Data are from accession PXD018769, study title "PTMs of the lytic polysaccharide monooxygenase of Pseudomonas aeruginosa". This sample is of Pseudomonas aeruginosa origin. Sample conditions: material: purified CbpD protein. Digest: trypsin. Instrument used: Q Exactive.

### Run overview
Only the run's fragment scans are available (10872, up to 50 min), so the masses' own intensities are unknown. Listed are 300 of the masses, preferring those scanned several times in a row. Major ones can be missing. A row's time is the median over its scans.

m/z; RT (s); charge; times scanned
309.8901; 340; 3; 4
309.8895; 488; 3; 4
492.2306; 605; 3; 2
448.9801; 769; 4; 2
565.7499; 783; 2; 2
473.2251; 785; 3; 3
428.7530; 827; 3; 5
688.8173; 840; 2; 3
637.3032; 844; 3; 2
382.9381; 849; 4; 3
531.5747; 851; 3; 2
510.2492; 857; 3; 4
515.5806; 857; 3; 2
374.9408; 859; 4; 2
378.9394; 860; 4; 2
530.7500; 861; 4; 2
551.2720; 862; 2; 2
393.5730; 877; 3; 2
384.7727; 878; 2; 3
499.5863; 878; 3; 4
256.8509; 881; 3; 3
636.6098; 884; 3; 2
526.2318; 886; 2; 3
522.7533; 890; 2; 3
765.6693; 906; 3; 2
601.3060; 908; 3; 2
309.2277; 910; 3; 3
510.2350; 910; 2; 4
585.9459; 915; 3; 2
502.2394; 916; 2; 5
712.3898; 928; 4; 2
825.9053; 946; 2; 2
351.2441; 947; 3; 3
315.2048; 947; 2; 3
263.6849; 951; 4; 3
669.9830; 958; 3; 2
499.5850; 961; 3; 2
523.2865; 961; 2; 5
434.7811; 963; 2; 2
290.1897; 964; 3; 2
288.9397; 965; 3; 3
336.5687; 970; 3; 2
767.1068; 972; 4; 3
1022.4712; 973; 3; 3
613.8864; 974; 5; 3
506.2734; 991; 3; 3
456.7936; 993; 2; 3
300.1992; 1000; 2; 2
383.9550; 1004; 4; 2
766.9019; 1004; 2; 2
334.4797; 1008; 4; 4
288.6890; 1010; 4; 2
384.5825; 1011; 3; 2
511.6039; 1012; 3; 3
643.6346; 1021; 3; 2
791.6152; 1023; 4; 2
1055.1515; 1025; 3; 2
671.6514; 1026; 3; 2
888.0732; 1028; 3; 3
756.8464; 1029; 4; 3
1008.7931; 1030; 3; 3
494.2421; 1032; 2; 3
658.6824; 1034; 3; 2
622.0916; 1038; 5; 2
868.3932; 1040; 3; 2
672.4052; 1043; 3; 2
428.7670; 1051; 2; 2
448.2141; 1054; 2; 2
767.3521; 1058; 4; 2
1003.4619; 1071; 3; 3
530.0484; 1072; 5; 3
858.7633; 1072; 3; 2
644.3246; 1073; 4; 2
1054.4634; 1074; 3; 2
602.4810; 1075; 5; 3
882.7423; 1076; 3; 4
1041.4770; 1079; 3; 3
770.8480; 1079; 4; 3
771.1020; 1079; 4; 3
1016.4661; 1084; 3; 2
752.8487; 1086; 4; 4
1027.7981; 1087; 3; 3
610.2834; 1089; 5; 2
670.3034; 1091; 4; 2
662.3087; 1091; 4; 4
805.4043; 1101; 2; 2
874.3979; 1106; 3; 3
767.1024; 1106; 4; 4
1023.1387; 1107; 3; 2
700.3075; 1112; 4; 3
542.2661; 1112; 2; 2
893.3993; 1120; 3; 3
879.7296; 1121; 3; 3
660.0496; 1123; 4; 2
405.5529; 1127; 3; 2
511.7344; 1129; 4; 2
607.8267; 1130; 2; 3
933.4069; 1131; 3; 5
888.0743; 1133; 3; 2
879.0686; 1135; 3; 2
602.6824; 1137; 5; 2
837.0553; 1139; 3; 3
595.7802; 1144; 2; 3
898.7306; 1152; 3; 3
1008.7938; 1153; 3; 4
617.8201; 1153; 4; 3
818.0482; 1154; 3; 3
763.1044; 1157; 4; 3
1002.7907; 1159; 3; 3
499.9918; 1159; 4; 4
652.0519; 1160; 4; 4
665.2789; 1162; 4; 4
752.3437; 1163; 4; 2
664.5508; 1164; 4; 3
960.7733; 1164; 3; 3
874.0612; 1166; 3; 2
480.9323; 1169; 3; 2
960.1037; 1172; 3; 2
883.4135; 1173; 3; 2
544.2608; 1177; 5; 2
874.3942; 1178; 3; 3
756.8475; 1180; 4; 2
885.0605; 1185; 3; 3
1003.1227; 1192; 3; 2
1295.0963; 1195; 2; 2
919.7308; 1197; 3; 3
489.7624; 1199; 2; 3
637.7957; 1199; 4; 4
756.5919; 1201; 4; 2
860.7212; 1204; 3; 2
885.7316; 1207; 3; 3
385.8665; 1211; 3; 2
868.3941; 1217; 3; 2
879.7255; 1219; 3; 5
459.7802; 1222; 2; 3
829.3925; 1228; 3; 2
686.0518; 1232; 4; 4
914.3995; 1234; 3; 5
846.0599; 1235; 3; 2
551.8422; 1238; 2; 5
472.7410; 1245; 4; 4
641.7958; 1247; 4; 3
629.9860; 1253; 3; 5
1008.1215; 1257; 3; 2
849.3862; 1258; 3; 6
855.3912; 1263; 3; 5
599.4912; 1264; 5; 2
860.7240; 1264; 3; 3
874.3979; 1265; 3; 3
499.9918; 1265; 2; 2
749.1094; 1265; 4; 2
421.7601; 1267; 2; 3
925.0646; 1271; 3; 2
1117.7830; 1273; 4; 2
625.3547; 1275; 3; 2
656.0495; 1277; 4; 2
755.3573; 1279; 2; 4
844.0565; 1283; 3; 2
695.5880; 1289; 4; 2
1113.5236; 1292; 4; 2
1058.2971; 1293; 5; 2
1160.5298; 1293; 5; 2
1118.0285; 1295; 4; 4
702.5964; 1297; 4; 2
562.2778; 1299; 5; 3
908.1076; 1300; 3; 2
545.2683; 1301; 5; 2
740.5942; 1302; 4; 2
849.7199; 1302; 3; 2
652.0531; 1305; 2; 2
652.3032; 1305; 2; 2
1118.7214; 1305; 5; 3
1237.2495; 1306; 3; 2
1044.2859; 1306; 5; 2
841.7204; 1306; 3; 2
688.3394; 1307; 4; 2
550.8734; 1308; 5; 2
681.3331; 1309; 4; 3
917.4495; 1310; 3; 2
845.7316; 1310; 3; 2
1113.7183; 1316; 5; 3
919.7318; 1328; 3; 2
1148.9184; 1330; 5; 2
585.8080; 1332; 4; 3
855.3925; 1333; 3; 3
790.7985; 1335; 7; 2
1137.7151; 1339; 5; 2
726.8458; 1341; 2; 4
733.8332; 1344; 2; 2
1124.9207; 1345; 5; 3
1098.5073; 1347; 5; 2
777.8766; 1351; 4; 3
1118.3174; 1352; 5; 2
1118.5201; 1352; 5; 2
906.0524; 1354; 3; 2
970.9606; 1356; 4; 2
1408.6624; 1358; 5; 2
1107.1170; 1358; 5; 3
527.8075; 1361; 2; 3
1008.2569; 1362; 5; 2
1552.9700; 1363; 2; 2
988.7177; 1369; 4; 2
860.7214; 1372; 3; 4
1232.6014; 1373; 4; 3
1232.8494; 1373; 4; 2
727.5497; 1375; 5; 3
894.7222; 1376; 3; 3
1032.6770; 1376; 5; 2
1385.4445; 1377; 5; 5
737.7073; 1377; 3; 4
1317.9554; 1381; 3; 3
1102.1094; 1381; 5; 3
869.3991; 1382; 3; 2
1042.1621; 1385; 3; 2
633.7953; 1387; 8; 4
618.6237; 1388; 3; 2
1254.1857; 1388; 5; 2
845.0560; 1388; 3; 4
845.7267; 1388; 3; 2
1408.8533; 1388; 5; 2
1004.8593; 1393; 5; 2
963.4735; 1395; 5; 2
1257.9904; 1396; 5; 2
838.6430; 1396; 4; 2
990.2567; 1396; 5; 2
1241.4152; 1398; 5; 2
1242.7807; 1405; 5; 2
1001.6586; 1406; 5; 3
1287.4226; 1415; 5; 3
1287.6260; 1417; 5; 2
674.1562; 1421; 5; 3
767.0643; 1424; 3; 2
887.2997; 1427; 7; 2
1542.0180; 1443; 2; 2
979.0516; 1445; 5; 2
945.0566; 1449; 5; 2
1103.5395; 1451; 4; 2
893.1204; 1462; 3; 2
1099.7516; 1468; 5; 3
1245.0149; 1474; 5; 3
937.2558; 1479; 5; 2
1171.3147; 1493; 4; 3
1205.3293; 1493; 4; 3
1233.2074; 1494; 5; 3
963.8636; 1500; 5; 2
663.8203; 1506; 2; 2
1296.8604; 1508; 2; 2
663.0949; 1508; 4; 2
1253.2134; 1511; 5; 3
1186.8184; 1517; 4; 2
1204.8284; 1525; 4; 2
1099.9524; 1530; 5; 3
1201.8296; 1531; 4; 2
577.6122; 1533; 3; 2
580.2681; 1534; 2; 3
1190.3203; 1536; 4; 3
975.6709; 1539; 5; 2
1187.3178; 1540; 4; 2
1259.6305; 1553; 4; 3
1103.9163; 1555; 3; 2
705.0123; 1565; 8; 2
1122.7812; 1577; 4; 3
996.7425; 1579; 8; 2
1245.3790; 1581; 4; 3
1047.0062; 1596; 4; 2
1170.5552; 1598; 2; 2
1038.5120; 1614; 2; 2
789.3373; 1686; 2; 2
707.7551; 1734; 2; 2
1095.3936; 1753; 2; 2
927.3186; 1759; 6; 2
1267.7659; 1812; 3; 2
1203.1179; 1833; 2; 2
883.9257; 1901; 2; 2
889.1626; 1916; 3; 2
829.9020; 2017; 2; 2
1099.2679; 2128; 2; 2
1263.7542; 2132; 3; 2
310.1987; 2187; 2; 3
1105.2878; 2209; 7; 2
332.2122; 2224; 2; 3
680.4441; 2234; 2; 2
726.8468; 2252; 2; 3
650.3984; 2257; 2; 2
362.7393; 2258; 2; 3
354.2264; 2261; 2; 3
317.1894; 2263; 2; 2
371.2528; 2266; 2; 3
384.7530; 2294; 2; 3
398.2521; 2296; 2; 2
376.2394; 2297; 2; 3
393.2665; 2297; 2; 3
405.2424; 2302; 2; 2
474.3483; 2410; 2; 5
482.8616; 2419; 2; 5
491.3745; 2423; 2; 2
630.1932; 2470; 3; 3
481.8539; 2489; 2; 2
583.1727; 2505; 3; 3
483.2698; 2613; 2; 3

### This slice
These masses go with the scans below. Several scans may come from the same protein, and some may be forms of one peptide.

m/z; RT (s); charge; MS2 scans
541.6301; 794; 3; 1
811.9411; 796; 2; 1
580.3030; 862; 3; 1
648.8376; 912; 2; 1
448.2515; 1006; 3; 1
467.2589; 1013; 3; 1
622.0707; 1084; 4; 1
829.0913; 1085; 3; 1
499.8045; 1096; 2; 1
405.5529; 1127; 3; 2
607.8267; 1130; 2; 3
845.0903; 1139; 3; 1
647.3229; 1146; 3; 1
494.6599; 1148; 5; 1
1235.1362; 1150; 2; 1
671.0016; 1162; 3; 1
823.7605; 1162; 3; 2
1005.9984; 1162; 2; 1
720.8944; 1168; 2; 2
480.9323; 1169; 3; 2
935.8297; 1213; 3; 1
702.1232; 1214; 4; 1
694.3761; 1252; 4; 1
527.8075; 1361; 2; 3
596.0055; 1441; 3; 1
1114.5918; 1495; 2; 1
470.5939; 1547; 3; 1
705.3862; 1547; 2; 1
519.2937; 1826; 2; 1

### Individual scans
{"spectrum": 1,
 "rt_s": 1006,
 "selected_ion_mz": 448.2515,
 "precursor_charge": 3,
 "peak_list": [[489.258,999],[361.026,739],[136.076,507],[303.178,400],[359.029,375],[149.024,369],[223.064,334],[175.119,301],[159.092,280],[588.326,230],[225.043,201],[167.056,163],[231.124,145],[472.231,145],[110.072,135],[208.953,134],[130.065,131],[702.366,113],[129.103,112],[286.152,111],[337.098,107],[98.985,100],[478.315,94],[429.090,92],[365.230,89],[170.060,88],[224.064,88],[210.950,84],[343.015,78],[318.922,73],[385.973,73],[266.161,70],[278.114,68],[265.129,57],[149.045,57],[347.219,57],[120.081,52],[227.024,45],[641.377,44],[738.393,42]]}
Call: KHVIYNVWQR (confidence 99%)
Ions assigned: 489.258 -> y3, 136.076 -> imm. Y, 303.178 -> y2, 175.119 -> y1, 159.092 -> imm. W, 588.326 -> y4, 472.231 -> y3-NH3, 110.072 -> imm. H, 702.366 -> y5, 286.152 -> y2-NH3, 478.315 -> b4, 365.230 -> b3, 266.161 -> b2, 278.114 -> internal YN, 347.219 -> b3-H2O, 641.377 -> b5, 738.393 -> b6-NH3

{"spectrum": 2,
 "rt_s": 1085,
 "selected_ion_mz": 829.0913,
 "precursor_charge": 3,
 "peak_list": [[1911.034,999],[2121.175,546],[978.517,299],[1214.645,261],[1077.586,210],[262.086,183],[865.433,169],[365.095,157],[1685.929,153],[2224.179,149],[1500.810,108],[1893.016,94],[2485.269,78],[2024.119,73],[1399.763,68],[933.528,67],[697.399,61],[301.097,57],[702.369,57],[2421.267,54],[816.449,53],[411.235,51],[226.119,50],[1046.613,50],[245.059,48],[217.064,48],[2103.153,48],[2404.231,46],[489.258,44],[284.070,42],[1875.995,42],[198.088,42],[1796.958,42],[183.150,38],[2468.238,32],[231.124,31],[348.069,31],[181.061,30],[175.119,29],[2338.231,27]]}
Relative to scan 1, this peptide measures about 1142.52 Da heavier. Recurring here: that scan's y1, y3 and y5.
Call: M[+15.9949]NCPLPQGKTGKHVIYNVWQR (confidence 99%)
Ions assigned: 1911.034 -> y16, 2121.175 -> y18, 978.517 -> y7, 1214.645 -> y9, 1077.586 -> y8, 262.086 -> b2, 865.433 -> y6, 365.095 -> b3, 1685.929 -> y14, 2224.179 -> y19, 1500.810 -> y12, 1893.016 -> y16-H2O, 2485.269 -> p, 2024.119 -> y17, 1399.763 -> y11, 301.097 -> b3-CH4SO, 702.369 -> y5, 411.235 -> internal PQGK, 226.119 -> internal PQ, 245.059 -> b2-NH3, 2103.153 -> y18-H2O, 489.258 -> y3, 198.088 -> b2-CH4SO, 1796.958 -> y15-NH3, 348.069 -> b3-NH3, 175.119 -> y1, 2338.231 -> y20

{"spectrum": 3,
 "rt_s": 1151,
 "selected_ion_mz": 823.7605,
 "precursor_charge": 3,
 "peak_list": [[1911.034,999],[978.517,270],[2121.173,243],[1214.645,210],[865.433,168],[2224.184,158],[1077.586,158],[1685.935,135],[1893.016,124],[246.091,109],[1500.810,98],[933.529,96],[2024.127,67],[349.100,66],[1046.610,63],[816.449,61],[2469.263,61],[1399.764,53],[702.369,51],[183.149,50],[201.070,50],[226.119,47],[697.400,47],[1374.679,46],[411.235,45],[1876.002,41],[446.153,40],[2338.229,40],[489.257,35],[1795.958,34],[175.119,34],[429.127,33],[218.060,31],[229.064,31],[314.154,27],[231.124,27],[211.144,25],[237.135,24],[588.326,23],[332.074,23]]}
Compared with scan 2, the neutral mass is about 15.99 Da lighter. Shared peaks include that scan's y11, y12, y14, y16, y17, y18, y19 and y20. Shifted by that mass: scan 2's b2 to 246.091, b3 to 349.100.
Call: MNCPLPQGKTGKHVIYNVWQR (confidence 99%)
Ions assigned: 1911.034 -> y16, 978.517 -> y7, 2121.173 -> y18, 1214.645 -> y9, 865.433 -> y6, 2224.184 -> y19, 1077.586 -> y8, 1685.935 -> y14, 1893.016 -> y16-H2O, 246.091 -> b2, 1500.810 -> y12, 2024.127 -> y17, 349.100 -> b3, 2469.263 -> p, 1399.764 -> y11, 702.369 -> y5, 183.149 -> internal PL-CO, 201.070 -> internal CP, 226.119 -> internal PQ, 1374.679 -> b13-H2O, 411.235 -> internal PQGK, 446.153 -> b4, 2338.229 -> y20, 489.257 -> y3, 1795.958 -> y15-H2O, 175.119 -> y1, 429.127 -> b4-NH3, 218.060 -> internal NC, 229.064 -> b2-NH3, 314.154 -> internal CPL, 211.144 -> internal PL, 237.135 -> internal HV, 588.326 -> y4, 332.074 -> b3-NH3

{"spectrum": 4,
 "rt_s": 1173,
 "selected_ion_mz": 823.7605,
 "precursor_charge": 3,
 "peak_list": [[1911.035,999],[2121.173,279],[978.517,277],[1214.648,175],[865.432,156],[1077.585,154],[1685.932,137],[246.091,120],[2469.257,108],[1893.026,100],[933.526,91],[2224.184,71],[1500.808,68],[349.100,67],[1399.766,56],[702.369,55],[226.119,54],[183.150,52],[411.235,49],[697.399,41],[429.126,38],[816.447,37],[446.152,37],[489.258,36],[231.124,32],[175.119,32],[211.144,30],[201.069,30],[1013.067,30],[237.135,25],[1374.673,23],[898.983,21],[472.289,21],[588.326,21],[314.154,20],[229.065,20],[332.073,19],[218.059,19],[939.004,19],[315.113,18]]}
The same precursor as scan 3 and at about the same time. The peaks in common include that scan's y8, y9, y11, y12, y14, y16, y18 and y19.
Call: MNCPLPQGKTGKHVIYNVWQR (confidence 99%)
Ions assigned: 1911.035 -> y16, 2121.173 -> y18, 978.517 -> y7, 1214.648 -> y9, 865.432 -> y6, 1077.585 -> y8, 1685.932 -> y14, 246.091 -> b2, 2469.257 -> p, 1893.026 -> y16-H2O, 2224.184 -> y19, 1500.808 -> y12, 349.100 -> b3, 1399.766 -> y11, 702.369 -> y5, 226.119 -> internal PQ, 183.150 -> internal PL-CO, 411.235 -> internal PQGK, 429.126 -> b4-NH3, 446.152 -> b4, 489.258 -> y3, 175.119 -> y1, 211.144 -> internal PL, 201.069 -> internal CP, 237.135 -> internal HV, 1374.673 -> b13-H2O, 898.983 -> y15-NH3++, 588.326 -> y4, 314.154 -> internal CPL, 229.065 -> b2-NH3, 332.073 -> b3-NH3, 218.059 -> internal NC, 315.113 -> internal NCP

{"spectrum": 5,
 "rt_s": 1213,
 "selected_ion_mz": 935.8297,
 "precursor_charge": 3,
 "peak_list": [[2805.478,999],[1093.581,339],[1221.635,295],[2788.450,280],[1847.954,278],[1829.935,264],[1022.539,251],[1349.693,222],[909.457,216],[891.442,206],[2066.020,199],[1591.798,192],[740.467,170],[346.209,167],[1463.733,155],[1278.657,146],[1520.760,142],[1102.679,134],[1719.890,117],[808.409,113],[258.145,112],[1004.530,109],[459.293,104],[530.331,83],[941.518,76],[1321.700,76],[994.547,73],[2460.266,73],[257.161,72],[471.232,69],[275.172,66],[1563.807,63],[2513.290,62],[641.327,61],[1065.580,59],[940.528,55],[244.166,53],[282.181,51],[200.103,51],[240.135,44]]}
Call: DAQRHSLTLAQGANGAKQW[+31.9898]PLALAQK (confidence 90%)
Ions assigned: 2805.478 -> p, 1093.581 -> b10, 1221.635 -> b11, 1847.954 -> b18, 1829.935 -> b18-H2O, 1022.539 -> b9, 1349.693 -> b13, 909.457 -> b8, 891.442 -> b8-H2O, 2066.020 -> b19, 1591.798 -> b16, 740.467 -> y7, 346.209 -> y3, 1463.733 -> b14, 1278.657 -> b12, 1520.760 -> b15, 1719.890 -> b17, 808.409 -> b7, 258.145 -> y2-NH3, 1004.530 -> b9-H2O, 459.293 -> y4, 530.331 -> y5, 941.518 -> y8-NH3, 1321.700 -> a13, 994.547 -> a9, 2460.266 -> b23, 257.161 -> y2-H2O, 471.232 -> b4, 275.172 -> y2, 1563.807 -> a16, 2513.290 -> b24-H2O, 1065.580 -> a10, 282.181 -> internal PLA, 200.103 -> internal AQ

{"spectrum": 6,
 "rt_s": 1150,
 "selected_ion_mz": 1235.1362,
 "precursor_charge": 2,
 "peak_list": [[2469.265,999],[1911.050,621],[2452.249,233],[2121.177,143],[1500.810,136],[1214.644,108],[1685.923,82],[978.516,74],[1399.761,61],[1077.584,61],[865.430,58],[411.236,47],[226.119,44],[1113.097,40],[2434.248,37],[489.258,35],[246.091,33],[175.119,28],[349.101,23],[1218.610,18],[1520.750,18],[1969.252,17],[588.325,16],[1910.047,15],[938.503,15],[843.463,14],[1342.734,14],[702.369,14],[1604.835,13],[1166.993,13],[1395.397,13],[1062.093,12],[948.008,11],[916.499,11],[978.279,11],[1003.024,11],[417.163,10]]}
Same neutral mass as scan 3, in a different charge state and at about the same time. Shared peaks include scan 3's y7, y8, y9, y11, y12, y14, y16 and y18.
Call: MNCPLPQGKTGKHVIYNVWQR (confidence 99%)
Ions assigned: 2469.265 -> p, 1911.050 -> y16, 2121.177 -> y18, 1500.810 -> y12, 1214.644 -> y9, 1685.923 -> y14, 978.516 -> y7, 1399.761 -> y11, 1077.584 -> y8, 865.430 -> y6, 411.236 -> internal PQGK, 226.119 -> internal PQ, 489.258 -> y3, 246.091 -> b2, 175.119 -> y1, 349.101 -> b3, 588.325 -> y4, 843.463 -> y14++, 1342.734 -> y10, 702.369 -> y5, 1604.835 -> b15

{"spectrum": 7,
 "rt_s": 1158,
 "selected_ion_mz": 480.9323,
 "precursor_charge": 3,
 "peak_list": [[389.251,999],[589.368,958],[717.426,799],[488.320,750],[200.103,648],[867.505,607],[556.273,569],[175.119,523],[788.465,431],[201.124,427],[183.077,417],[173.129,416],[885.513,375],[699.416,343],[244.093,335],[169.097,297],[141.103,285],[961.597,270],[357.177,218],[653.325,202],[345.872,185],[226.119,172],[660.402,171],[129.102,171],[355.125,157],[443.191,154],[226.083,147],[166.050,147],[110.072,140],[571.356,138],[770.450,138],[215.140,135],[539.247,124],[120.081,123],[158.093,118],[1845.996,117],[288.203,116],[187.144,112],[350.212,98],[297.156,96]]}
Call: AQQDLPAGATVTLR (confidence 99%)
Ions assigned: 389.251 -> y3, 589.368 -> y5, 717.426 -> y7, 488.320 -> y4, 200.103 -> b2, 867.505 -> y9-H2O, 556.273 -> b5, 175.119 -> y1, 788.465 -> y8, 201.124 -> internal TV, 183.077 -> b2-NH3, 173.129 -> internal TV-CO, 885.513 -> y9, 699.416 -> y7-H2O, 244.093 -> internal QD, 169.097 -> internal PA, 141.103 -> internal PA-CO, 357.177 -> internal QDL, 653.325 -> b6, 226.119 -> internal PAG, 660.402 -> y6, 443.191 -> b4, 571.356 -> y5-H2O, 770.450 -> y8-H2O, 215.140 -> internal TL, 539.247 -> b5-NH3, 158.093 -> y1-NH3, 288.203 -> y2, 187.144 -> internal TL-CO, 350.212 -> y7-H2O++, 297.156 -> internal PAGA

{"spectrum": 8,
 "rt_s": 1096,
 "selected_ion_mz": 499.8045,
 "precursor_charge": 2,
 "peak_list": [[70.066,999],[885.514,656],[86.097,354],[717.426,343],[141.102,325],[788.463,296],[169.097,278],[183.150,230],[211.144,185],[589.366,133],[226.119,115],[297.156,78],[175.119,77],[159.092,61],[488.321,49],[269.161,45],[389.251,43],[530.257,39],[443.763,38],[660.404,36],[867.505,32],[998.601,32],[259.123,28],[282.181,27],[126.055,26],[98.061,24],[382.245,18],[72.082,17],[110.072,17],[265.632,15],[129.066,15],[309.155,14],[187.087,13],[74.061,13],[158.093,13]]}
Compared with scan 7, the neutral mass is about 442.18 Da lighter. Recurring here: that scan's y1, y3, y4, y5, y6, y7, y8 and y9. Moved by the same mass: scan 7's b6 to 211.144 (b2 here).
Call: LPAGATVTLR (confidence 99%)
Ions assigned: 70.066 -> imm. P, 885.514 -> y9, 86.097 -> imm. L/I, 717.426 -> y7, 141.102 -> internal PA-CO, 788.463 -> y8, 169.097 -> internal PA, 183.150 -> a2, 211.144 -> b2, 589.366 -> y5, 226.119 -> internal PAG, 297.156 -> internal PAGA, 175.119 -> y1, 488.321 -> y4, 389.251 -> y3, 660.404 -> y6, 867.505 -> y9-H2O, 998.601 -> p, 282.181 -> b3, 72.082 -> imm. V, 129.066 -> internal AG, 74.061 -> imm. T, 158.093 -> y1-NH3

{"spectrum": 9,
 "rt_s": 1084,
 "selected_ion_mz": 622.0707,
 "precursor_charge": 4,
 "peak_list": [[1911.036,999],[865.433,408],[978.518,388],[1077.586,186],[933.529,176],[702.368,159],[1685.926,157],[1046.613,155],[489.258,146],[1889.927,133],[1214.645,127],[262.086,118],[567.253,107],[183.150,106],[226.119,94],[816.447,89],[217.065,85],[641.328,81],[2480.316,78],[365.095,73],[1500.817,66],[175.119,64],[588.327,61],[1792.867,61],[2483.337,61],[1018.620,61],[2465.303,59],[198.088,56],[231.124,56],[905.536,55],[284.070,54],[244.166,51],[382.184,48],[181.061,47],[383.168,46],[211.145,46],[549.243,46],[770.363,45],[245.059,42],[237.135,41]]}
The same neutral mass as scan 2, at another charge and at about the same time. The peaks in common include that scan's y5, y6, y7, y8, y9, y12, y14 and y16.
Call: M[+15.9949]NCPLPQGKTGKHVIYNVWQR (confidence 99%)
Ions assigned: 1911.036 -> y16, 865.433 -> y6, 978.518 -> y7, 1077.586 -> y8, 702.368 -> y5, 1685.926 -> y14, 489.258 -> y3, 1214.645 -> y9, 262.086 -> b2, 183.150 -> internal PL-CO, 226.119 -> internal PQ, 365.095 -> b3, 1500.817 -> y12, 175.119 -> y1, 588.327 -> y4, 198.088 -> b2-CH4SO, 211.145 -> internal PL, 245.059 -> b2-NH3, 237.135 -> internal HV

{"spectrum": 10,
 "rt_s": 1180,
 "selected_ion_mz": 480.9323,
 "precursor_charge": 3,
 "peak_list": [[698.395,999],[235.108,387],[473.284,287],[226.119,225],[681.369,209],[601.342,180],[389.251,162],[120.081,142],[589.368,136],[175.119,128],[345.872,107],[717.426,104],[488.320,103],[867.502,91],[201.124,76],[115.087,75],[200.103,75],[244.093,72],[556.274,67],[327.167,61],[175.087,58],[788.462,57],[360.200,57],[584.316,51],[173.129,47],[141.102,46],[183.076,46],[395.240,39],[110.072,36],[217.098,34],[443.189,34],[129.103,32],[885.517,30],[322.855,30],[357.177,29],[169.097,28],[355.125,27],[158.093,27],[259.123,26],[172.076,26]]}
Same precursor as scan 7 and at about the same time. The peaks in common include that scan's b5, y1, y3, y4, y5, y7, y8 and y9.
Call: AQQDLPAGATVTLR (confidence 99%)
Ions assigned: 226.119 -> internal PAG, 389.251 -> y3, 589.368 -> y5, 175.119 -> y1, 717.426 -> y7, 488.320 -> y4, 867.502 -> y9-H2O, 200.103 -> b2, 556.274 -> b5, 788.462 -> y8, 183.076 -> b2-NH3, 443.189 -> b4, 885.517 -> y9, 357.177 -> internal QDL, 158.093 -> y1-NH3

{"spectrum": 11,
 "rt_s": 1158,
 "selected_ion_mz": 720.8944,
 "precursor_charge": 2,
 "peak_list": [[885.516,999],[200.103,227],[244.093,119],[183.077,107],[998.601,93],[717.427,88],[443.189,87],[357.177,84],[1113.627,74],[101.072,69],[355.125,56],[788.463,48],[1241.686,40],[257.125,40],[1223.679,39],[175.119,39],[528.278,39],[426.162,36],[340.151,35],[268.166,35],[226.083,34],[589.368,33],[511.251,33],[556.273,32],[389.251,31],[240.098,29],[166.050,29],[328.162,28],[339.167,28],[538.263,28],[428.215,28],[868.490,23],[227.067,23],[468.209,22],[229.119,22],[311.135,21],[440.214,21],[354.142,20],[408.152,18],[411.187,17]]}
Same neutral mass as scan 7, in a different charge state and at about the same time. The peaks in common include that scan's b4, b5, y1, y3, y5, y7, y8 and y9.
Call: AQQDLPAGATVTLR (confidence 99%)
Ions assigned: 885.516 -> y9, 200.103 -> b2, 244.093 -> internal QD, 183.077 -> b2-NH3, 998.601 -> y10, 717.427 -> y7, 443.189 -> b4, 357.177 -> internal QDL, 1113.627 -> y11, 101.072 -> imm. Q, 788.463 -> y8, 1241.686 -> y12, 257.125 -> internal QQ, 1223.679 -> y12-H2O, 175.119 -> y1, 528.278 -> a5, 426.162 -> b4-NH3, 589.368 -> y5, 556.273 -> b5, 389.251 -> y3, 328.162 -> b3, 538.263 -> b5-H2O, 868.490 -> y9-NH3, 229.119 -> internal DL, 311.135 -> b3-NH3

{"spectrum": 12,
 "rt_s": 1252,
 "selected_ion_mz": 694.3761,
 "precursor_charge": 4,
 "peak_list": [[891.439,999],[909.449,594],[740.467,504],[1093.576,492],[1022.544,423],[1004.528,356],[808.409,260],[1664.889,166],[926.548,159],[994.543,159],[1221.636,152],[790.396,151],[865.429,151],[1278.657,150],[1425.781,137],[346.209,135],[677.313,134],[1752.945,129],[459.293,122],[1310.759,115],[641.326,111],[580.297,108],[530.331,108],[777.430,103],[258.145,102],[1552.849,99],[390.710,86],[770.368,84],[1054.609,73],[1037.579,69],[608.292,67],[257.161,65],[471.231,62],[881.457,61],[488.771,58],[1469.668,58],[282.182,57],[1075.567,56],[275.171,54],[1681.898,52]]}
Compared with scan 5, the neutral mass is about 30.99 Da lighter. Shared peaks include that scan's b10, b11, b12, y2, y3, y4, y5 and y7.
Call: DAQRHSLTLAQGAN[+0.9840]GAKQWPLALAQK (confidence 95%)
Ions assigned: 891.439 -> b8-H2O, 909.449 -> b8, 740.467 -> y7, 1093.576 -> b10, 1022.544 -> b9, 1004.528 -> b9-H2O, 808.409 -> b7, 1664.889 -> y16-NH3, 926.548 -> y8, 994.543 -> a9, 1221.636 -> b11, 790.396 -> b7-H2O, 1278.657 -> b12, 1425.781 -> y13, 346.209 -> y3, 677.313 -> b6-H2O, 1752.945 -> y17, 459.293 -> y4, 1310.759 -> y12, 580.297 -> a5, 530.331 -> y5, 777.430 -> y15++, 258.145 -> y2-NH3, 1054.609 -> y9, 1037.579 -> y9-NH3, 608.292 -> b5, 257.161 -> y2-H2O, 471.231 -> b4, 881.457 -> a8, 282.182 -> internal PLA, 1075.567 -> b10-H2O, 275.171 -> y2, 1681.898 -> y16

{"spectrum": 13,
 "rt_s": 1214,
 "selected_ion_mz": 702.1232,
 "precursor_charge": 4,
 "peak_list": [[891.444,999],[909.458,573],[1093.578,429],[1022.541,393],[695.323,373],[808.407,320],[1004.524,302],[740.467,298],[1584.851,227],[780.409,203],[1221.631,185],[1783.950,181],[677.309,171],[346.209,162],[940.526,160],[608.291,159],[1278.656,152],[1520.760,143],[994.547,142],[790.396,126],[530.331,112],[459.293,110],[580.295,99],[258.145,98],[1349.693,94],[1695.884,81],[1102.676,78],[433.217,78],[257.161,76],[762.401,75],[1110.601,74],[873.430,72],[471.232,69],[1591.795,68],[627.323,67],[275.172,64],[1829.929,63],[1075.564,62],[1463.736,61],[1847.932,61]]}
Same neutral mass as scan 5, in a different charge state and at about the same time. The peaks in common include scan 5's b14, b15, b16, y2, y3, y4, y5 and y7.
Call: DAQRHSLTLAQGANGAKQW[+31.9898]PLALAQK (confidence 90%)
Ions assigned: 891.444 -> b8-H2O, 909.458 -> b8, 1093.578 -> b10, 1022.541 -> b9, 695.323 -> b6, 808.407 -> b7, 1004.524 -> b9-H2O, 740.467 -> y7, 1584.851 -> y15, 780.409 -> a7, 1221.631 -> b11, 1783.950 -> y17, 677.309 -> b6-H2O, 346.209 -> y3, 608.291 -> b5, 1278.656 -> b12, 1520.760 -> b15, 994.547 -> a9, 790.396 -> b7-H2O, 530.331 -> y5, 459.293 -> y4, 580.295 -> a5, 258.145 -> y2-NH3, 1349.693 -> b13, 1695.884 -> y16-NH3, 257.161 -> y2-H2O, 471.232 -> b4, 1591.795 -> b16, 275.172 -> y2, 1829.929 -> b18-H2O, 1075.564 -> b10-H2O, 1463.736 -> b14

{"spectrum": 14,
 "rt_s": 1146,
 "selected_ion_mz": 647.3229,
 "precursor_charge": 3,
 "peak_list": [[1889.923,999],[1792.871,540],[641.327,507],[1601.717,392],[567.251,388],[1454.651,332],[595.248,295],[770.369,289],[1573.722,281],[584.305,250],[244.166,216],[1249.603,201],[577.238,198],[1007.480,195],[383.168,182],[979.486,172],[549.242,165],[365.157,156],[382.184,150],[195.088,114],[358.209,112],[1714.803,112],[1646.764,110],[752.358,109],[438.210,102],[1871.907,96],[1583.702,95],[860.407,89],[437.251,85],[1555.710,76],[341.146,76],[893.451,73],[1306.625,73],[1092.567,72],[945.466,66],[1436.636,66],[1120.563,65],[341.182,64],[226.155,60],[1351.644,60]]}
Call: YGAVSPVASSQDNQVYVR (confidence 60%)
Ions assigned: 641.327 -> p-H2O+++, 1249.603 -> y11-NH3, 437.251 -> y3, 893.451 -> y7

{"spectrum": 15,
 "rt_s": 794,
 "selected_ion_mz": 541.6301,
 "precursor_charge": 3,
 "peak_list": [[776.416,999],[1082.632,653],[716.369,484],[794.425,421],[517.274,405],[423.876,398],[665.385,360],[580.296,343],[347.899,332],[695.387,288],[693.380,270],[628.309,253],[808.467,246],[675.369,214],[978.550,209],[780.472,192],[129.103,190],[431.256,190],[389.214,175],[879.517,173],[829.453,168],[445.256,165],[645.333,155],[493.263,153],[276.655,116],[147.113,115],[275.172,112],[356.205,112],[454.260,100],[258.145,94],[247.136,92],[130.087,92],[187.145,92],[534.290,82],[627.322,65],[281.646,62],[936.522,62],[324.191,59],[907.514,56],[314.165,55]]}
Call: AQRHSLTLAQGANGAK (confidence 99%)
Ions assigned: 776.416 -> y15++, 716.369 -> y8, 794.425 -> b7, 517.274 -> y6, 665.385 -> a6, 580.296 -> b5, 693.380 -> b6, 628.309 -> y7-NH3, 675.369 -> b6-H2O, 978.550 -> b9, 129.103 -> y1-H2O, 389.214 -> y4, 879.517 -> a8, 829.453 -> y9, 445.256 -> b8-H2O++, 645.333 -> y7, 493.263 -> b4, 147.113 -> y1, 275.172 -> y3, 356.205 -> b3, 454.260 -> b8++, 258.145 -> y3-NH3, 247.136 -> b4++, 130.087 -> y1-NH3, 281.646 -> b5-H2O++, 907.514 -> b8

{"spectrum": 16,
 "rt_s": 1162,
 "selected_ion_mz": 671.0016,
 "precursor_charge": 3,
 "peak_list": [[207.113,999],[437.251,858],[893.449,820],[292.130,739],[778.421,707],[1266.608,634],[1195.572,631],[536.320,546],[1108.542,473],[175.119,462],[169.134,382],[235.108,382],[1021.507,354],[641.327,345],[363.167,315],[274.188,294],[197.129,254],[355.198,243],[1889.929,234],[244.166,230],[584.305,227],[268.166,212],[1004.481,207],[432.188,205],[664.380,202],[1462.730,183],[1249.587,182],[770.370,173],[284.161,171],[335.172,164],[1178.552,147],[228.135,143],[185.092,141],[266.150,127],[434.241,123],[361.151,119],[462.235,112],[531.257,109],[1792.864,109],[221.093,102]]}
Call: AYGAVSPVASSQDNQVYVR (confidence 99%)
Ions assigned: 207.113 -> a2, 437.251 -> y3, 893.449 -> y7, 292.130 -> b3, 778.421 -> y6, 1266.608 -> y11, 1195.572 -> y10, 536.320 -> y4, 1108.542 -> y9, 175.119 -> y1, 169.134 -> internal PV-CO, 235.108 -> b2, 1021.507 -> y8, 363.167 -> b4, 274.188 -> y2, 197.129 -> internal PV, 355.198 -> internal AVSP, 268.166 -> internal PVA, 1004.481 -> y8-NH3, 664.380 -> y5, 1462.730 -> y13, 1249.587 -> y11-NH3, 284.161 -> internal VSP, 335.172 -> a4, 1178.552 -> y10-NH3, 228.135 -> internal QV, 185.092 -> internal SP, 266.150 -> internal VSP-H2O, 434.241 -> a5, 462.235 -> b5, 531.257 -> b6-H2O, 221.093 -> internal YG

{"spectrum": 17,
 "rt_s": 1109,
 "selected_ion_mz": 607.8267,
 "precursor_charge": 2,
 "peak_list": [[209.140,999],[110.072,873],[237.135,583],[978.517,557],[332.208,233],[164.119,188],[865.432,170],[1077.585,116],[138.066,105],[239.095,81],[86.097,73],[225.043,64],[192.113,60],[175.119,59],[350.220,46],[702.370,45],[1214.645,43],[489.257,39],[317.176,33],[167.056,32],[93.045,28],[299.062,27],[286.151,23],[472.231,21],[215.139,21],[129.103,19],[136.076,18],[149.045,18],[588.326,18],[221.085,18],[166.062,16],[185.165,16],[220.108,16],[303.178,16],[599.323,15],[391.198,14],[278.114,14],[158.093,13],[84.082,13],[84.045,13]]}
Relative to scan 1, the neutral mass is about 128.09 Da lighter. Shared peaks include scan 1's y1, y2, y3, y4 and y5. Moved by the same mass: that scan's b3 to 237.135 (b2 here), b4 to 350.220 (b3 here).
Call: HVIYNVWQR (confidence 99%)
Ions assigned: 209.140 -> a2, 110.072 -> imm. H, 237.135 -> b2, 978.517 -> y7, 332.208 -> b3-H2O, 865.432 -> y6, 1077.585 -> y8, 86.097 -> imm. L/I, 175.119 -> y1, 350.220 -> b3, 702.370 -> y5, 1214.645 -> p, 489.257 -> y3, 286.151 -> y2-NH3, 472.231 -> y3-NH3, 136.076 -> imm. Y, 588.326 -> y4, 303.178 -> y2, 391.198 -> internal IYN, 278.114 -> internal YN, 158.093 -> y1-NH3, 84.045 -> imm. Q-NH3

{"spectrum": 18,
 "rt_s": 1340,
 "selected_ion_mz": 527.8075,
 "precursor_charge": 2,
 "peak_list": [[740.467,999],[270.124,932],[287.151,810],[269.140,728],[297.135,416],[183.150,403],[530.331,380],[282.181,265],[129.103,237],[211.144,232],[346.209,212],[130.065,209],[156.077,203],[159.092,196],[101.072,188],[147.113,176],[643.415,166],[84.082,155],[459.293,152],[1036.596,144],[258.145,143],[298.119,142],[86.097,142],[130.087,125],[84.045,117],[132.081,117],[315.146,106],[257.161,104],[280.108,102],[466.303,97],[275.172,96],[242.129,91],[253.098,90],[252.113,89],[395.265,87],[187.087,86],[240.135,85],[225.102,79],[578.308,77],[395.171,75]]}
Relative to scan 12, the neutral mass is about 1719.87 Da lighter. Recurring here: that scan's y2, y3, y4, y5 and y7.
Call: QWPLALAQK (confidence 99%)
Ions assigned: 740.467 -> y7, 287.151 -> a2, 297.135 -> b2-H2O, 183.150 -> internal PL-CO, 530.331 -> y5, 282.181 -> internal PLA, 129.103 -> y1-H2O, 211.144 -> internal PL, 346.209 -> y3, 159.092 -> imm. W, 101.072 -> a1, 147.113 -> y1, 643.415 -> y6, 84.082 -> imm. K-NH3, 459.293 -> y4, 258.145 -> y2-NH3, 298.119 -> b2-NH3, 86.097 -> imm. L/I, 130.087 -> y1-NH3, 84.045 -> imm. Q-NH3, 315.146 -> b2, 257.161 -> y2-H2O, 466.303 -> internal PLALA, 275.172 -> y2, 395.265 -> internal PLAL, 578.308 -> b5-H2O, 395.171 -> b3-NH3

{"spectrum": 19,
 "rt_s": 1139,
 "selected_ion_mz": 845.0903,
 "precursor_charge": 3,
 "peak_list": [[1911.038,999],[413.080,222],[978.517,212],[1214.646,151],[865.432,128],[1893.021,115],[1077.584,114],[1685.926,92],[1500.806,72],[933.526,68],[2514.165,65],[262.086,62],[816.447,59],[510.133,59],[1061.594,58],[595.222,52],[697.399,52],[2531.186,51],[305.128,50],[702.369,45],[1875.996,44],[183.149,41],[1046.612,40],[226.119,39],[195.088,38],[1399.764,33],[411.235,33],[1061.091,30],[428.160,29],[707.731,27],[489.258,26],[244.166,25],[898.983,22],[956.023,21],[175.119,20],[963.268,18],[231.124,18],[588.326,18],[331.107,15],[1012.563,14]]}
Compared with scan 9, the neutral mass is about 48.00 Da heavier. The peaks in common include that scan's y5, y6, y7, y8, y9, y12, y14 and y16. Shifted by that mass: scan 9's b3 to 413.080.
Call: M[+15.9949]NC[+47.9847]PLPQGKTGKHVIYNVWQR (confidence 90%)
Ions assigned: 1911.038 -> y16, 413.080 -> b3, 978.517 -> y7, 1214.646 -> y9, 865.432 -> y6, 1893.021 -> y16-H2O, 1077.584 -> y8, 1685.926 -> y14, 1500.806 -> y12, 262.086 -> b2, 510.133 -> b4, 1061.594 -> y18++ iso1, 702.369 -> y5, 226.119 -> internal PQ, 1399.764 -> y11, 411.235 -> internal PQGK, 1061.091 -> y18++, 707.731 -> y18+++, 489.258 -> y3, 898.983 -> y15-NH3++, 956.023 -> y16++, 175.119 -> y1, 588.326 -> y4, 1012.563 -> y17++

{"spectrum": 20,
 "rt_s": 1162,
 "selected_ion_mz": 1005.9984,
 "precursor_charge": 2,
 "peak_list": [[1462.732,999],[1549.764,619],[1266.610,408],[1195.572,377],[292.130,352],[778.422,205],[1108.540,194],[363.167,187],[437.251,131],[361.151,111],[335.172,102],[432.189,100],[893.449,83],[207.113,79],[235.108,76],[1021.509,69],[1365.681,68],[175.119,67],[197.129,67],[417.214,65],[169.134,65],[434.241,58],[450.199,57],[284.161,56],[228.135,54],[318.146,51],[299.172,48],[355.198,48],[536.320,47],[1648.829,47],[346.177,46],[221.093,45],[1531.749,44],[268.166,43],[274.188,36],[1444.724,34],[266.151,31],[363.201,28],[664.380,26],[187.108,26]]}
Same neutral mass as scan 16, at another charge and at about the same time. Recurring here: that scan's y5, y6, y7, y8, y9, y10, y11 and y13.
Call: AYGAVSPVASSQDNQVYVR (confidence 99%)
Ions assigned: 1462.732 -> y13, 1549.764 -> y14, 1266.610 -> y11, 1195.572 -> y10, 292.130 -> b3, 778.422 -> y6, 1108.540 -> y9, 363.167 -> b4, 437.251 -> y3, 335.172 -> a4, 893.449 -> y7, 207.113 -> a2, 235.108 -> b2, 1021.509 -> y8, 1365.681 -> y12, 175.119 -> y1, 197.129 -> internal PV, 169.134 -> internal PV-CO, 284.161 -> internal VSP, 228.135 -> internal QV, 355.198 -> internal AVSP, 536.320 -> y4, 1648.829 -> y15, 221.093 -> internal YG, 1531.749 -> y14-H2O, 268.166 -> internal PVA, 274.188 -> y2, 1444.724 -> y13-H2O, 266.151 -> internal VSP-H2O, 664.380 -> y5, 187.108 -> internal VS

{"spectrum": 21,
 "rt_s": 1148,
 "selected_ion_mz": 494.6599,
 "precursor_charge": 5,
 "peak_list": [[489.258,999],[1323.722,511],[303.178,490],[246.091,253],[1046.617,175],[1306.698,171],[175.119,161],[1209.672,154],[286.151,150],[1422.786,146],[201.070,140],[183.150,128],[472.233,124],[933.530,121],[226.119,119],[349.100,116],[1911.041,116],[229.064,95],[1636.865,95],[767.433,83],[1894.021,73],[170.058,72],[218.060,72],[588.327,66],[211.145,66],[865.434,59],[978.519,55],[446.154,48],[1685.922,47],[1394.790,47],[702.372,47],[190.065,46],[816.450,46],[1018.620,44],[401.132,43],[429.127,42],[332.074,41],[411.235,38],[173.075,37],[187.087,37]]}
Same neutral mass as scan 3, in a different charge state and at about the same time. Recurring here: scan 3's y1, y3, y4, y5, y6, y7, y14 and y16.
Call: MNCPLPQGKTGKHVIYNVWQR (confidence 99%)
Ions assigned: 489.258 -> y3, 303.178 -> y2, 246.091 -> b2, 175.119 -> y1, 286.151 -> y2-NH3, 201.070 -> internal CP, 183.150 -> internal PL-CO, 472.233 -> y3-NH3, 226.119 -> internal PQ, 349.100 -> b3, 1911.041 -> y16, 229.064 -> b2-NH3, 1894.021 -> y16-NH3, 218.060 -> internal NC, 588.327 -> y4, 211.145 -> internal PL, 865.434 -> y6, 978.519 -> y7, 446.154 -> b4, 1685.922 -> y14, 702.372 -> y5, 190.065 -> internal NC-CO, 429.127 -> b4-NH3, 332.074 -> b3-NH3, 411.235 -> internal PQGK, 173.075 -> internal CP-CO

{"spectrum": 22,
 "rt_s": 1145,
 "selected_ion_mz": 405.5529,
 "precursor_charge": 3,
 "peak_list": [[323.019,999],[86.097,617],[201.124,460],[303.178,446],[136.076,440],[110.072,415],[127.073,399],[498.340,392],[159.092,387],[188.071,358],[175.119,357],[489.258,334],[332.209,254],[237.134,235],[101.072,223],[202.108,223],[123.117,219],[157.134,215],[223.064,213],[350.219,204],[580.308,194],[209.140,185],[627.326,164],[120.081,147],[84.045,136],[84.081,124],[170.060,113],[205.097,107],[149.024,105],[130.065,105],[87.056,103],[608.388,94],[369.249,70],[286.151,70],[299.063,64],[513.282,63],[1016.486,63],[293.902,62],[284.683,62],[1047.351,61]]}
Same neutral mass as scan 17, in a different charge state. Shared peaks include that scan's b2, b3, y1, y2 and y3.
Call: HVIYNVWQR (confidence 99%)
Ions assigned: 86.097 -> imm. L/I, 303.178 -> y2, 136.076 -> imm. Y, 110.072 -> imm. H, 159.092 -> imm. W, 175.119 -> y1, 489.258 -> y3, 332.209 -> b3-H2O, 237.134 -> b2, 101.072 -> imm. Q, 350.219 -> b3, 209.140 -> a2, 627.326 -> b5, 84.045 -> imm. Q-NH3, 87.056 -> imm. N, 286.151 -> y2-NH3, 513.282 -> b4

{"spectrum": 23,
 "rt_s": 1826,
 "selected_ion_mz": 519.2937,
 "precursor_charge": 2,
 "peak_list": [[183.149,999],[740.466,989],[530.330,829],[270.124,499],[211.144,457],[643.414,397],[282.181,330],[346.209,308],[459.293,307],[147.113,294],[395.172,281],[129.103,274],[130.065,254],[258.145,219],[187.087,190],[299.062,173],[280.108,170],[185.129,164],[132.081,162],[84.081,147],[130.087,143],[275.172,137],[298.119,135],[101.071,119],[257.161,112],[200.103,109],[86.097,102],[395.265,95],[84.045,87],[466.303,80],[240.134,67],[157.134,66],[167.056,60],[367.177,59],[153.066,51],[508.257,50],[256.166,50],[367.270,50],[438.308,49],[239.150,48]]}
Compared with scan 18, this peptide measures about 17.03 Da lighter. The peaks in common include scan 18's y1, y2, y3, y4, y5, y6 and y7. Shifted by that mass: scan 18's b2 to 298.119.
Call: [-17.0265]-QWPLALAQK (confidence 99%)
Ions assigned: 183.149 -> internal PL-CO, 740.466 -> y7, 530.330 -> y5, 270.124 -> a2, 211.144 -> internal PL, 643.414 -> y6, 282.181 -> internal PLA, 346.209 -> y3, 459.293 -> y4, 147.113 -> y1, 395.172 -> b3, 129.103 -> y1-H2O, 258.145 -> y2-NH3, 280.108 -> b2-H2O, 185.129 -> internal LA, 84.081 -> imm. K-NH3, 130.087 -> y1-NH3, 275.172 -> y2, 298.119 -> b2, 101.071 -> imm. Q, 257.161 -> y2-H2O, 200.103 -> internal AQ, 86.097 -> imm. L/I, 395.265 -> internal PLAL, 84.045 -> a1, 466.303 -> internal PLALA, 157.134 -> internal LA-CO, 367.177 -> a3, 508.257 -> b4, 256.166 -> internal ALA

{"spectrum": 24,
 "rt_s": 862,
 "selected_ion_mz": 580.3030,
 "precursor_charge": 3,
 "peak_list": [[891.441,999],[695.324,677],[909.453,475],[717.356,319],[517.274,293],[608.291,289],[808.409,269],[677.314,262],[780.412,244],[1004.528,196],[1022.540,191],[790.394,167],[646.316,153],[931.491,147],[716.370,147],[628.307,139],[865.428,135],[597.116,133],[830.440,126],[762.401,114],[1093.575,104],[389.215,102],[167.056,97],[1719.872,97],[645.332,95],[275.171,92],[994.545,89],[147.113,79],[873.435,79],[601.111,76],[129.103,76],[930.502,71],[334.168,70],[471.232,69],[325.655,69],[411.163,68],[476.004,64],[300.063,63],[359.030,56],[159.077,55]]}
Call: DAQRHSLTLAQGANGAK as its M+1 isotope (confidence 50%); or DAQRHSLTLAQ[+0.9840]GANGAK (confidence 40%)
Ions assigned for the leading candidate: 891.441 -> b8-H2O, 695.324 -> b6, 909.453 -> b8, 517.274 -> y6, 608.291 -> b5, 808.409 -> b7, 677.314 -> b6-H2O, 780.412 -> a7, 1004.528 -> b9-H2O, 1022.540 -> b9, 790.394 -> b7-H2O, 716.370 -> y8, 628.307 -> y7-NH3, 1093.575 -> b10, 389.215 -> y4, 645.332 -> y7, 275.171 -> y3, 994.545 -> a9, 147.113 -> y1, 129.103 -> y1-H2O, 930.502 -> y10, 471.232 -> b4, 159.077 -> a2

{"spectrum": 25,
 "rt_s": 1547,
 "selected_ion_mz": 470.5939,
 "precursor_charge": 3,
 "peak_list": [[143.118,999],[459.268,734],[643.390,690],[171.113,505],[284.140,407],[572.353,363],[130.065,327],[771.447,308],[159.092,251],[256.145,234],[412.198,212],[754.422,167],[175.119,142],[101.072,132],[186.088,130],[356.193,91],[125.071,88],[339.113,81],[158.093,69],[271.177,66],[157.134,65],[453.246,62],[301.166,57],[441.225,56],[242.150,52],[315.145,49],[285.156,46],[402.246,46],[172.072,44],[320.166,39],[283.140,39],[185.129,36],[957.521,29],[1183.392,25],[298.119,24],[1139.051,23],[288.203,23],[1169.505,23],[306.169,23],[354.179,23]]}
Call: AVANPWQALGNLR (confidence 99%)
Ions assigned: 143.118 -> a2, 459.268 -> y4, 643.390 -> y6, 171.113 -> b2, 284.140 -> internal PW, 572.353 -> y5, 771.447 -> y7, 159.092 -> imm. W, 256.145 -> internal PW-CO, 412.198 -> internal PWQ, 754.422 -> y7-NH3, 175.119 -> y1, 101.072 -> imm. Q, 186.088 -> internal AN, 356.193 -> b4, 158.093 -> y1-NH3, 271.177 -> y2-NH3, 157.134 -> internal AL-CO, 453.246 -> b5, 242.150 -> b3, 315.145 -> internal WQ, 285.156 -> internal VAN, 402.246 -> y3, 172.072 -> internal GN, 283.140 -> internal ANP, 185.129 -> internal AL, 957.521 -> y8, 288.203 -> y2

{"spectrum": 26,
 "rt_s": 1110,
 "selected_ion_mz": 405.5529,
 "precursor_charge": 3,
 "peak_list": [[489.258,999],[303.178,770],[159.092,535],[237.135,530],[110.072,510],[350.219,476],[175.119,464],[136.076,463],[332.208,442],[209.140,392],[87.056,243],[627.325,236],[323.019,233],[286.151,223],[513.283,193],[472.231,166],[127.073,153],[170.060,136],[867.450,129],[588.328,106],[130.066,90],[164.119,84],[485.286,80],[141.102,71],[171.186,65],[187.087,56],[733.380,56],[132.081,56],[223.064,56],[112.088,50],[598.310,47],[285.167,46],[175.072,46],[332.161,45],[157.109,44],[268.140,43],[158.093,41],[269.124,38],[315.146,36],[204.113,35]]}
The same precursor as scan 22. Shared peaks include that scan's b2, b3, b4, b5, y1, y2 and y3.
Call: HVIYNVWQR (confidence 99%)
Ions assigned: 489.258 -> y3, 303.178 -> y2, 159.092 -> imm. W, 237.135 -> b2, 110.072 -> imm. H, 350.219 -> b3, 175.119 -> y1, 136.076 -> imm. Y, 332.208 -> b3-H2O, 209.140 -> a2, 87.056 -> imm. N, 627.325 -> b5, 286.151 -> y2-NH3, 513.283 -> b4, 472.231 -> y3-NH3, 588.328 -> y4, 485.286 -> a4, 112.088 -> imm. R-NH3, 285.167 -> y2-H2O, 157.109 -> y1-H2O, 158.093 -> y1-NH3, 315.146 -> internal WQ

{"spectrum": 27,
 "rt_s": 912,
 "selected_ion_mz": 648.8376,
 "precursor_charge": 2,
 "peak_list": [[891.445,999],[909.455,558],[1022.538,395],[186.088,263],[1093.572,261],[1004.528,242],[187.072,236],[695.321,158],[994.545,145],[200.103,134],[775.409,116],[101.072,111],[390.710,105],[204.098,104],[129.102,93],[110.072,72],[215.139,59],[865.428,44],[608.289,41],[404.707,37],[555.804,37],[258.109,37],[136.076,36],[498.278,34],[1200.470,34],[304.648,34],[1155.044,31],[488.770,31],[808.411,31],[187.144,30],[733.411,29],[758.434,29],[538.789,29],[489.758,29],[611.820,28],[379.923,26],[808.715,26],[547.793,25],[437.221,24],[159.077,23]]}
Compared with scan 12, the neutral mass is about 1477.81 Da lighter. The peaks in common include scan 12's b5, b7, b8, b9 and b10.
Call: DAQRHSLTLAQG (confidence 99%)
Ions assigned: 891.445 -> b8-H2O, 909.455 -> b8, 1022.538 -> b9, 186.088 -> y2-H2O, 1093.572 -> b10, 1004.528 -> b9-H2O, 187.072 -> b2, 695.321 -> b6, 994.545 -> a9, 200.103 -> internal AQ, 101.072 -> imm. Q, 204.098 -> y2, 110.072 -> imm. H, 215.139 -> internal LT, 608.289 -> b5, 404.707 -> b7++, 555.804 -> y10++, 258.109 -> y3-NH3, 808.411 -> b7, 187.144 -> internal LT-CO, 159.077 -> a2

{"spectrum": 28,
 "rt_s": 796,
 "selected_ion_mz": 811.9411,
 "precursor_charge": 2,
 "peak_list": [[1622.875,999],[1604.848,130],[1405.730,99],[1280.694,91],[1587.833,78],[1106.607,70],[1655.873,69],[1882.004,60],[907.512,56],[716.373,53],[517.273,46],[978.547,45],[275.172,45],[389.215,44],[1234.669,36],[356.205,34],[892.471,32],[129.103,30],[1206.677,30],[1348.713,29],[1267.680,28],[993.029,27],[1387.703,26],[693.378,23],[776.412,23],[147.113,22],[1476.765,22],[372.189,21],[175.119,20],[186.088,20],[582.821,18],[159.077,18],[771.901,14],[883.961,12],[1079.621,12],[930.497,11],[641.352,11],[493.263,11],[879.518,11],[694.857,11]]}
Same neutral mass as scan 15, in a different charge state and at about the same time. The peaks in common include scan 15's b6, b8, b9, y1, y3, y4, y6 and y8.
Call: AQRHSLTLAQGANGAK (confidence 99%)
Ions assigned: 1622.875 -> p, 1405.730 -> b14, 1106.607 -> b10, 907.512 -> b8, 716.373 -> y8, 517.273 -> y6, 978.547 -> b9, 275.172 -> y3, 389.215 -> y4, 1234.669 -> b12, 356.205 -> b3, 129.103 -> y1-H2O, 1206.677 -> a12, 1348.713 -> b13, 1267.680 -> y13, 693.378 -> b6, 147.113 -> y1, 1476.765 -> b15, 372.189 -> y4-NH3, 930.497 -> y10, 493.263 -> b4, 879.518 -> a8, 694.857 -> b14-NH3++

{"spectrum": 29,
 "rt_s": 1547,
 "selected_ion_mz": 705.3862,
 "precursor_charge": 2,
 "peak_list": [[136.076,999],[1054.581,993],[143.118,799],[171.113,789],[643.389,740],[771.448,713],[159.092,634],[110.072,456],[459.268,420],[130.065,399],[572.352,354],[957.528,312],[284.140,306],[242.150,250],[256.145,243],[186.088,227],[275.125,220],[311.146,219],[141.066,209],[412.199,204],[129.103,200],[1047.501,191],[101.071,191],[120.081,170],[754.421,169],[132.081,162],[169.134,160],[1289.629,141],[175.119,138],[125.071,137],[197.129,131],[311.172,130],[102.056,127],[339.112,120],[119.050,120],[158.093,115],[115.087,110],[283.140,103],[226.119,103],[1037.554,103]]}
Same neutral mass as scan 25, in a different charge state and at about the same time. Recurring here: that scan's b2, b3, y1, y4, y5, y6, y7 and y8.
Call: AVANPWQALGNLR (confidence 99%)
Ions assigned: 1054.581 -> y9, 143.118 -> a2, 171.113 -> b2, 643.389 -> y6, 771.448 -> y7, 159.092 -> imm. W, 459.268 -> y4, 572.352 -> y5, 957.528 -> y8, 284.140 -> internal PW, 242.150 -> b3, 256.145 -> internal PW-CO, 186.088 -> internal AN, 412.199 -> internal PWQ, 101.071 -> imm. Q, 754.421 -> y7-NH3, 175.119 -> y1, 158.093 -> y1-NH3, 283.140 -> internal ANP, 1037.554 -> y9-NH3

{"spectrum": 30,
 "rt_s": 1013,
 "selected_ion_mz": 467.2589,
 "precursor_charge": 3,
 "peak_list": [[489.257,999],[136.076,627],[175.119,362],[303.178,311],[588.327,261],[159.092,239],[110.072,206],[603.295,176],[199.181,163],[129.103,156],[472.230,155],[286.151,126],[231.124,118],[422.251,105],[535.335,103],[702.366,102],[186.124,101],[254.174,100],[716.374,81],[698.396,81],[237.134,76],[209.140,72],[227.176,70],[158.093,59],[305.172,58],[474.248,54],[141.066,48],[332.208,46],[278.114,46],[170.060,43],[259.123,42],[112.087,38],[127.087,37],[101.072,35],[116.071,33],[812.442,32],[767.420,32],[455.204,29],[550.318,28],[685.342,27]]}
Against scan 1, the neutral mass is about 57.02 Da heavier. The peaks in common include scan 1's y1, y2, y3, y4 and y5. Shifted by that mass: scan 1's b3 to 422.251 (b4 here), b4 to 535.335 (b5 here), b5 to 698.396 (b6 here).
Call: GKHVIYNVWQR (confidence 98%)
Ions assigned: 489.257 -> y3, 136.076 -> imm. Y, 175.119 -> y1, 303.178 -> y2, 588.327 -> y4, 159.092 -> imm. W, 110.072 -> imm. H, 472.230 -> y3-NH3, 286.151 -> y2-NH3, 422.251 -> b4, 535.335 -> b5, 702.366 -> y5, 186.124 -> b2, 698.396 -> b6, 237.134 -> internal HV, 209.140 -> internal HV-CO, 158.093 -> y1-NH3, 305.172 -> b3-H2O, 278.114 -> internal YN, 112.087 -> imm. R-NH3, 101.072 -> imm. Q, 812.442 -> b7, 685.342 -> y5-NH3

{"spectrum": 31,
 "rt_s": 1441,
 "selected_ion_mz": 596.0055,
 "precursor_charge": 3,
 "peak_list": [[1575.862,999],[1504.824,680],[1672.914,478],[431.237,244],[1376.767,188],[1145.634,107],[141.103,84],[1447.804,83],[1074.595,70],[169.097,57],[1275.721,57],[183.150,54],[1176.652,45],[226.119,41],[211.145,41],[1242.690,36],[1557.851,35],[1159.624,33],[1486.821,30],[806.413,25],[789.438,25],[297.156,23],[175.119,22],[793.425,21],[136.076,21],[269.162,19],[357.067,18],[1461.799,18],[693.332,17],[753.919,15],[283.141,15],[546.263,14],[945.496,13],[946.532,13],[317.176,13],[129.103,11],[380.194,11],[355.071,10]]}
Against scan 8, the neutral mass is about 787.40 Da heavier. Recurring here: that scan's b2 and y1. Moved by the same mass: that scan's y3 to 1176.652 (y10 here), y4 to 1275.721 (y11 here), y5 to 1376.767 (y12 here), y6 to 1447.804 (y13 here), y7 to 1504.824 (y14 here).
Call: LPAGATVTLRLFDAQGR (confidence 99%)
Ions assigned: 1575.862 -> y15, 1504.824 -> y14, 1672.914 -> y16, 431.237 -> y4, 1376.767 -> y12, 141.103 -> internal PA-CO, 1447.804 -> y13, 169.097 -> internal PA, 1275.721 -> y11, 183.150 -> a2, 1176.652 -> y10, 226.119 -> internal PAG, 211.145 -> b2, 1557.851 -> y15-H2O, 1159.624 -> y10-NH3, 1486.821 -> y14-H2O, 806.413 -> y7, 297.156 -> internal PAGA, 175.119 -> y1, 693.332 -> y6, 546.263 -> y5, 945.496 -> y8-NH3

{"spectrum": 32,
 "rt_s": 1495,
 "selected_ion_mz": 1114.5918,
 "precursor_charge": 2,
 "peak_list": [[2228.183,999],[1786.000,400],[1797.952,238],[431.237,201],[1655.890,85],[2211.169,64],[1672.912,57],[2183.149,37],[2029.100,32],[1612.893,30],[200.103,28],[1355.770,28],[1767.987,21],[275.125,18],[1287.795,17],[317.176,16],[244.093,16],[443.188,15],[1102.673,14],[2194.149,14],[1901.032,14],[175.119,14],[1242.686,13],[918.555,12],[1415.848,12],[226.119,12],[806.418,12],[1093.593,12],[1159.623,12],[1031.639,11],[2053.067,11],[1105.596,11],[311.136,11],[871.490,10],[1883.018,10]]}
Compared with scan 31, this peptide measures about 442.17 Da heavier. Shared peaks include scan 31's y1, y4, y7 and y16.
Call: AQQDLPAGATVTLRLFDAQGR (confidence 90%)
Ions assigned: 2228.183 -> p, 1786.000 -> y17, 1797.952 -> b17, 431.237 -> y4, 1655.890 -> y16-NH3, 1672.912 -> y16, 2029.100 -> y19, 200.103 -> b2, 1767.987 -> y17-H2O, 244.093 -> internal QD, 443.188 -> b4, 1901.032 -> y18, 175.119 -> y1, 226.119 -> internal PAG, 806.418 -> y7, 1159.623 -> y10-NH3, 1105.596 -> p-H2O++, 311.136 -> b3-NH3, 1883.018 -> y18-H2O

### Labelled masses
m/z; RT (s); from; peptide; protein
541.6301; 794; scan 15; AQRHSLTLAQGANGAK; cbpD
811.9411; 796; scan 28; AQRHSLTLAQGANGAK; cbpD
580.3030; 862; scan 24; DAQRHSLTLAQGANGAK as its M+1 isotope (uncertain); cbpD
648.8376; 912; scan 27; DAQRHSLTLAQG; cbpD (or a close relative)
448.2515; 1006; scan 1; KHVIYNVWQR; cbpD (or a close relative)
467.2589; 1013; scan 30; GKHVIYNVWQR; cbpD (or a close relative)
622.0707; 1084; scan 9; M[+15.9949]NCPLPQGKTGKHVIYNVWQR; cbpD (or a close relative)
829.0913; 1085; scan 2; M[+15.9949]NCPLPQGKTGKHVIYNVWQR; cbpD (or a close relative)
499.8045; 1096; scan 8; LPAGATVTLR; cbpD (or a close relative)
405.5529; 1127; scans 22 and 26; HVIYNVWQR; cbpD (or a close relative)
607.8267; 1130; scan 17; HVIYNVWQR; cbpD (or a close relative)
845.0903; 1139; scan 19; M[+15.9949]NC[+47.9847]PLPQGKTGKHVIYNVWQR; cbpD (or a close relative)
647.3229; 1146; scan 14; YGAVSPVASSQDNQVYVR (uncertain); cbpD (or a close relative), if the peptide is right
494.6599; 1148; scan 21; MNCPLPQGKTGKHVIYNVWQR; cbpD (or a close relative)
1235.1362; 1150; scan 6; MNCPLPQGKTGKHVIYNVWQR; cbpD (or a close relative)
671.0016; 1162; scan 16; AYGAVSPVASSQDNQVYVR; cbpD (or a close relative)
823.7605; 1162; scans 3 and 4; MNCPLPQGKTGKHVIYNVWQR; cbpD (or a close relative)
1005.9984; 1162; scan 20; AYGAVSPVASSQDNQVYVR; cbpD (or a close relative)
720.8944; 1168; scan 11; AQQDLPAGATVTLR; cbpD (or a close relative)
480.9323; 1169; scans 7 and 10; AQQDLPAGATVTLR; cbpD (or a close relative)
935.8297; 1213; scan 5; DAQRHSLTLAQGANGAKQW[+31.9898]PLALAQK; cbpD
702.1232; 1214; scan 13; DAQRHSLTLAQGANGAKQW[+31.9898]PLALAQK; cbpD
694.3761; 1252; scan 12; DAQRHSLTLAQGAN[+0.9840]GAKQWPLALAQK; cbpD
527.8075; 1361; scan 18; QWPLALAQK; cbpD (or a close relative)
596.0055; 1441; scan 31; LPAGATVTLRLFDAQGR; cbpD (or a close relative)
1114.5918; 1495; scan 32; AQQDLPAGATVTLRLFDAQGR; cbpD (or a close relative)
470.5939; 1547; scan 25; AVANPWQALGNLR; cbpD (or a close relative)
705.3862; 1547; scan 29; AVANPWQALGNLR; cbpD (or a close relative)
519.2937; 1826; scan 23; [-17.0265]-QWPLALAQK; cbpD (or a close relative)

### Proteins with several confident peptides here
- Scans 1, 2, 3, 4, 5, 6, 7, 8, 9, 10, 11, 12, 13, 15, 16, 17, 18, 19, 20, 21, 22, 23, 24, 25, 26, 27, 28, 29, 30, 31 and 32: 15 peptides of Chitin-binding protein CbpD (cbpD, Q9I589). These scans cover residues 174-194, 212-271 and 286-304 of its 389 residues. 12 of the peptides could also come from a close relative. Scan 14 may belong here too.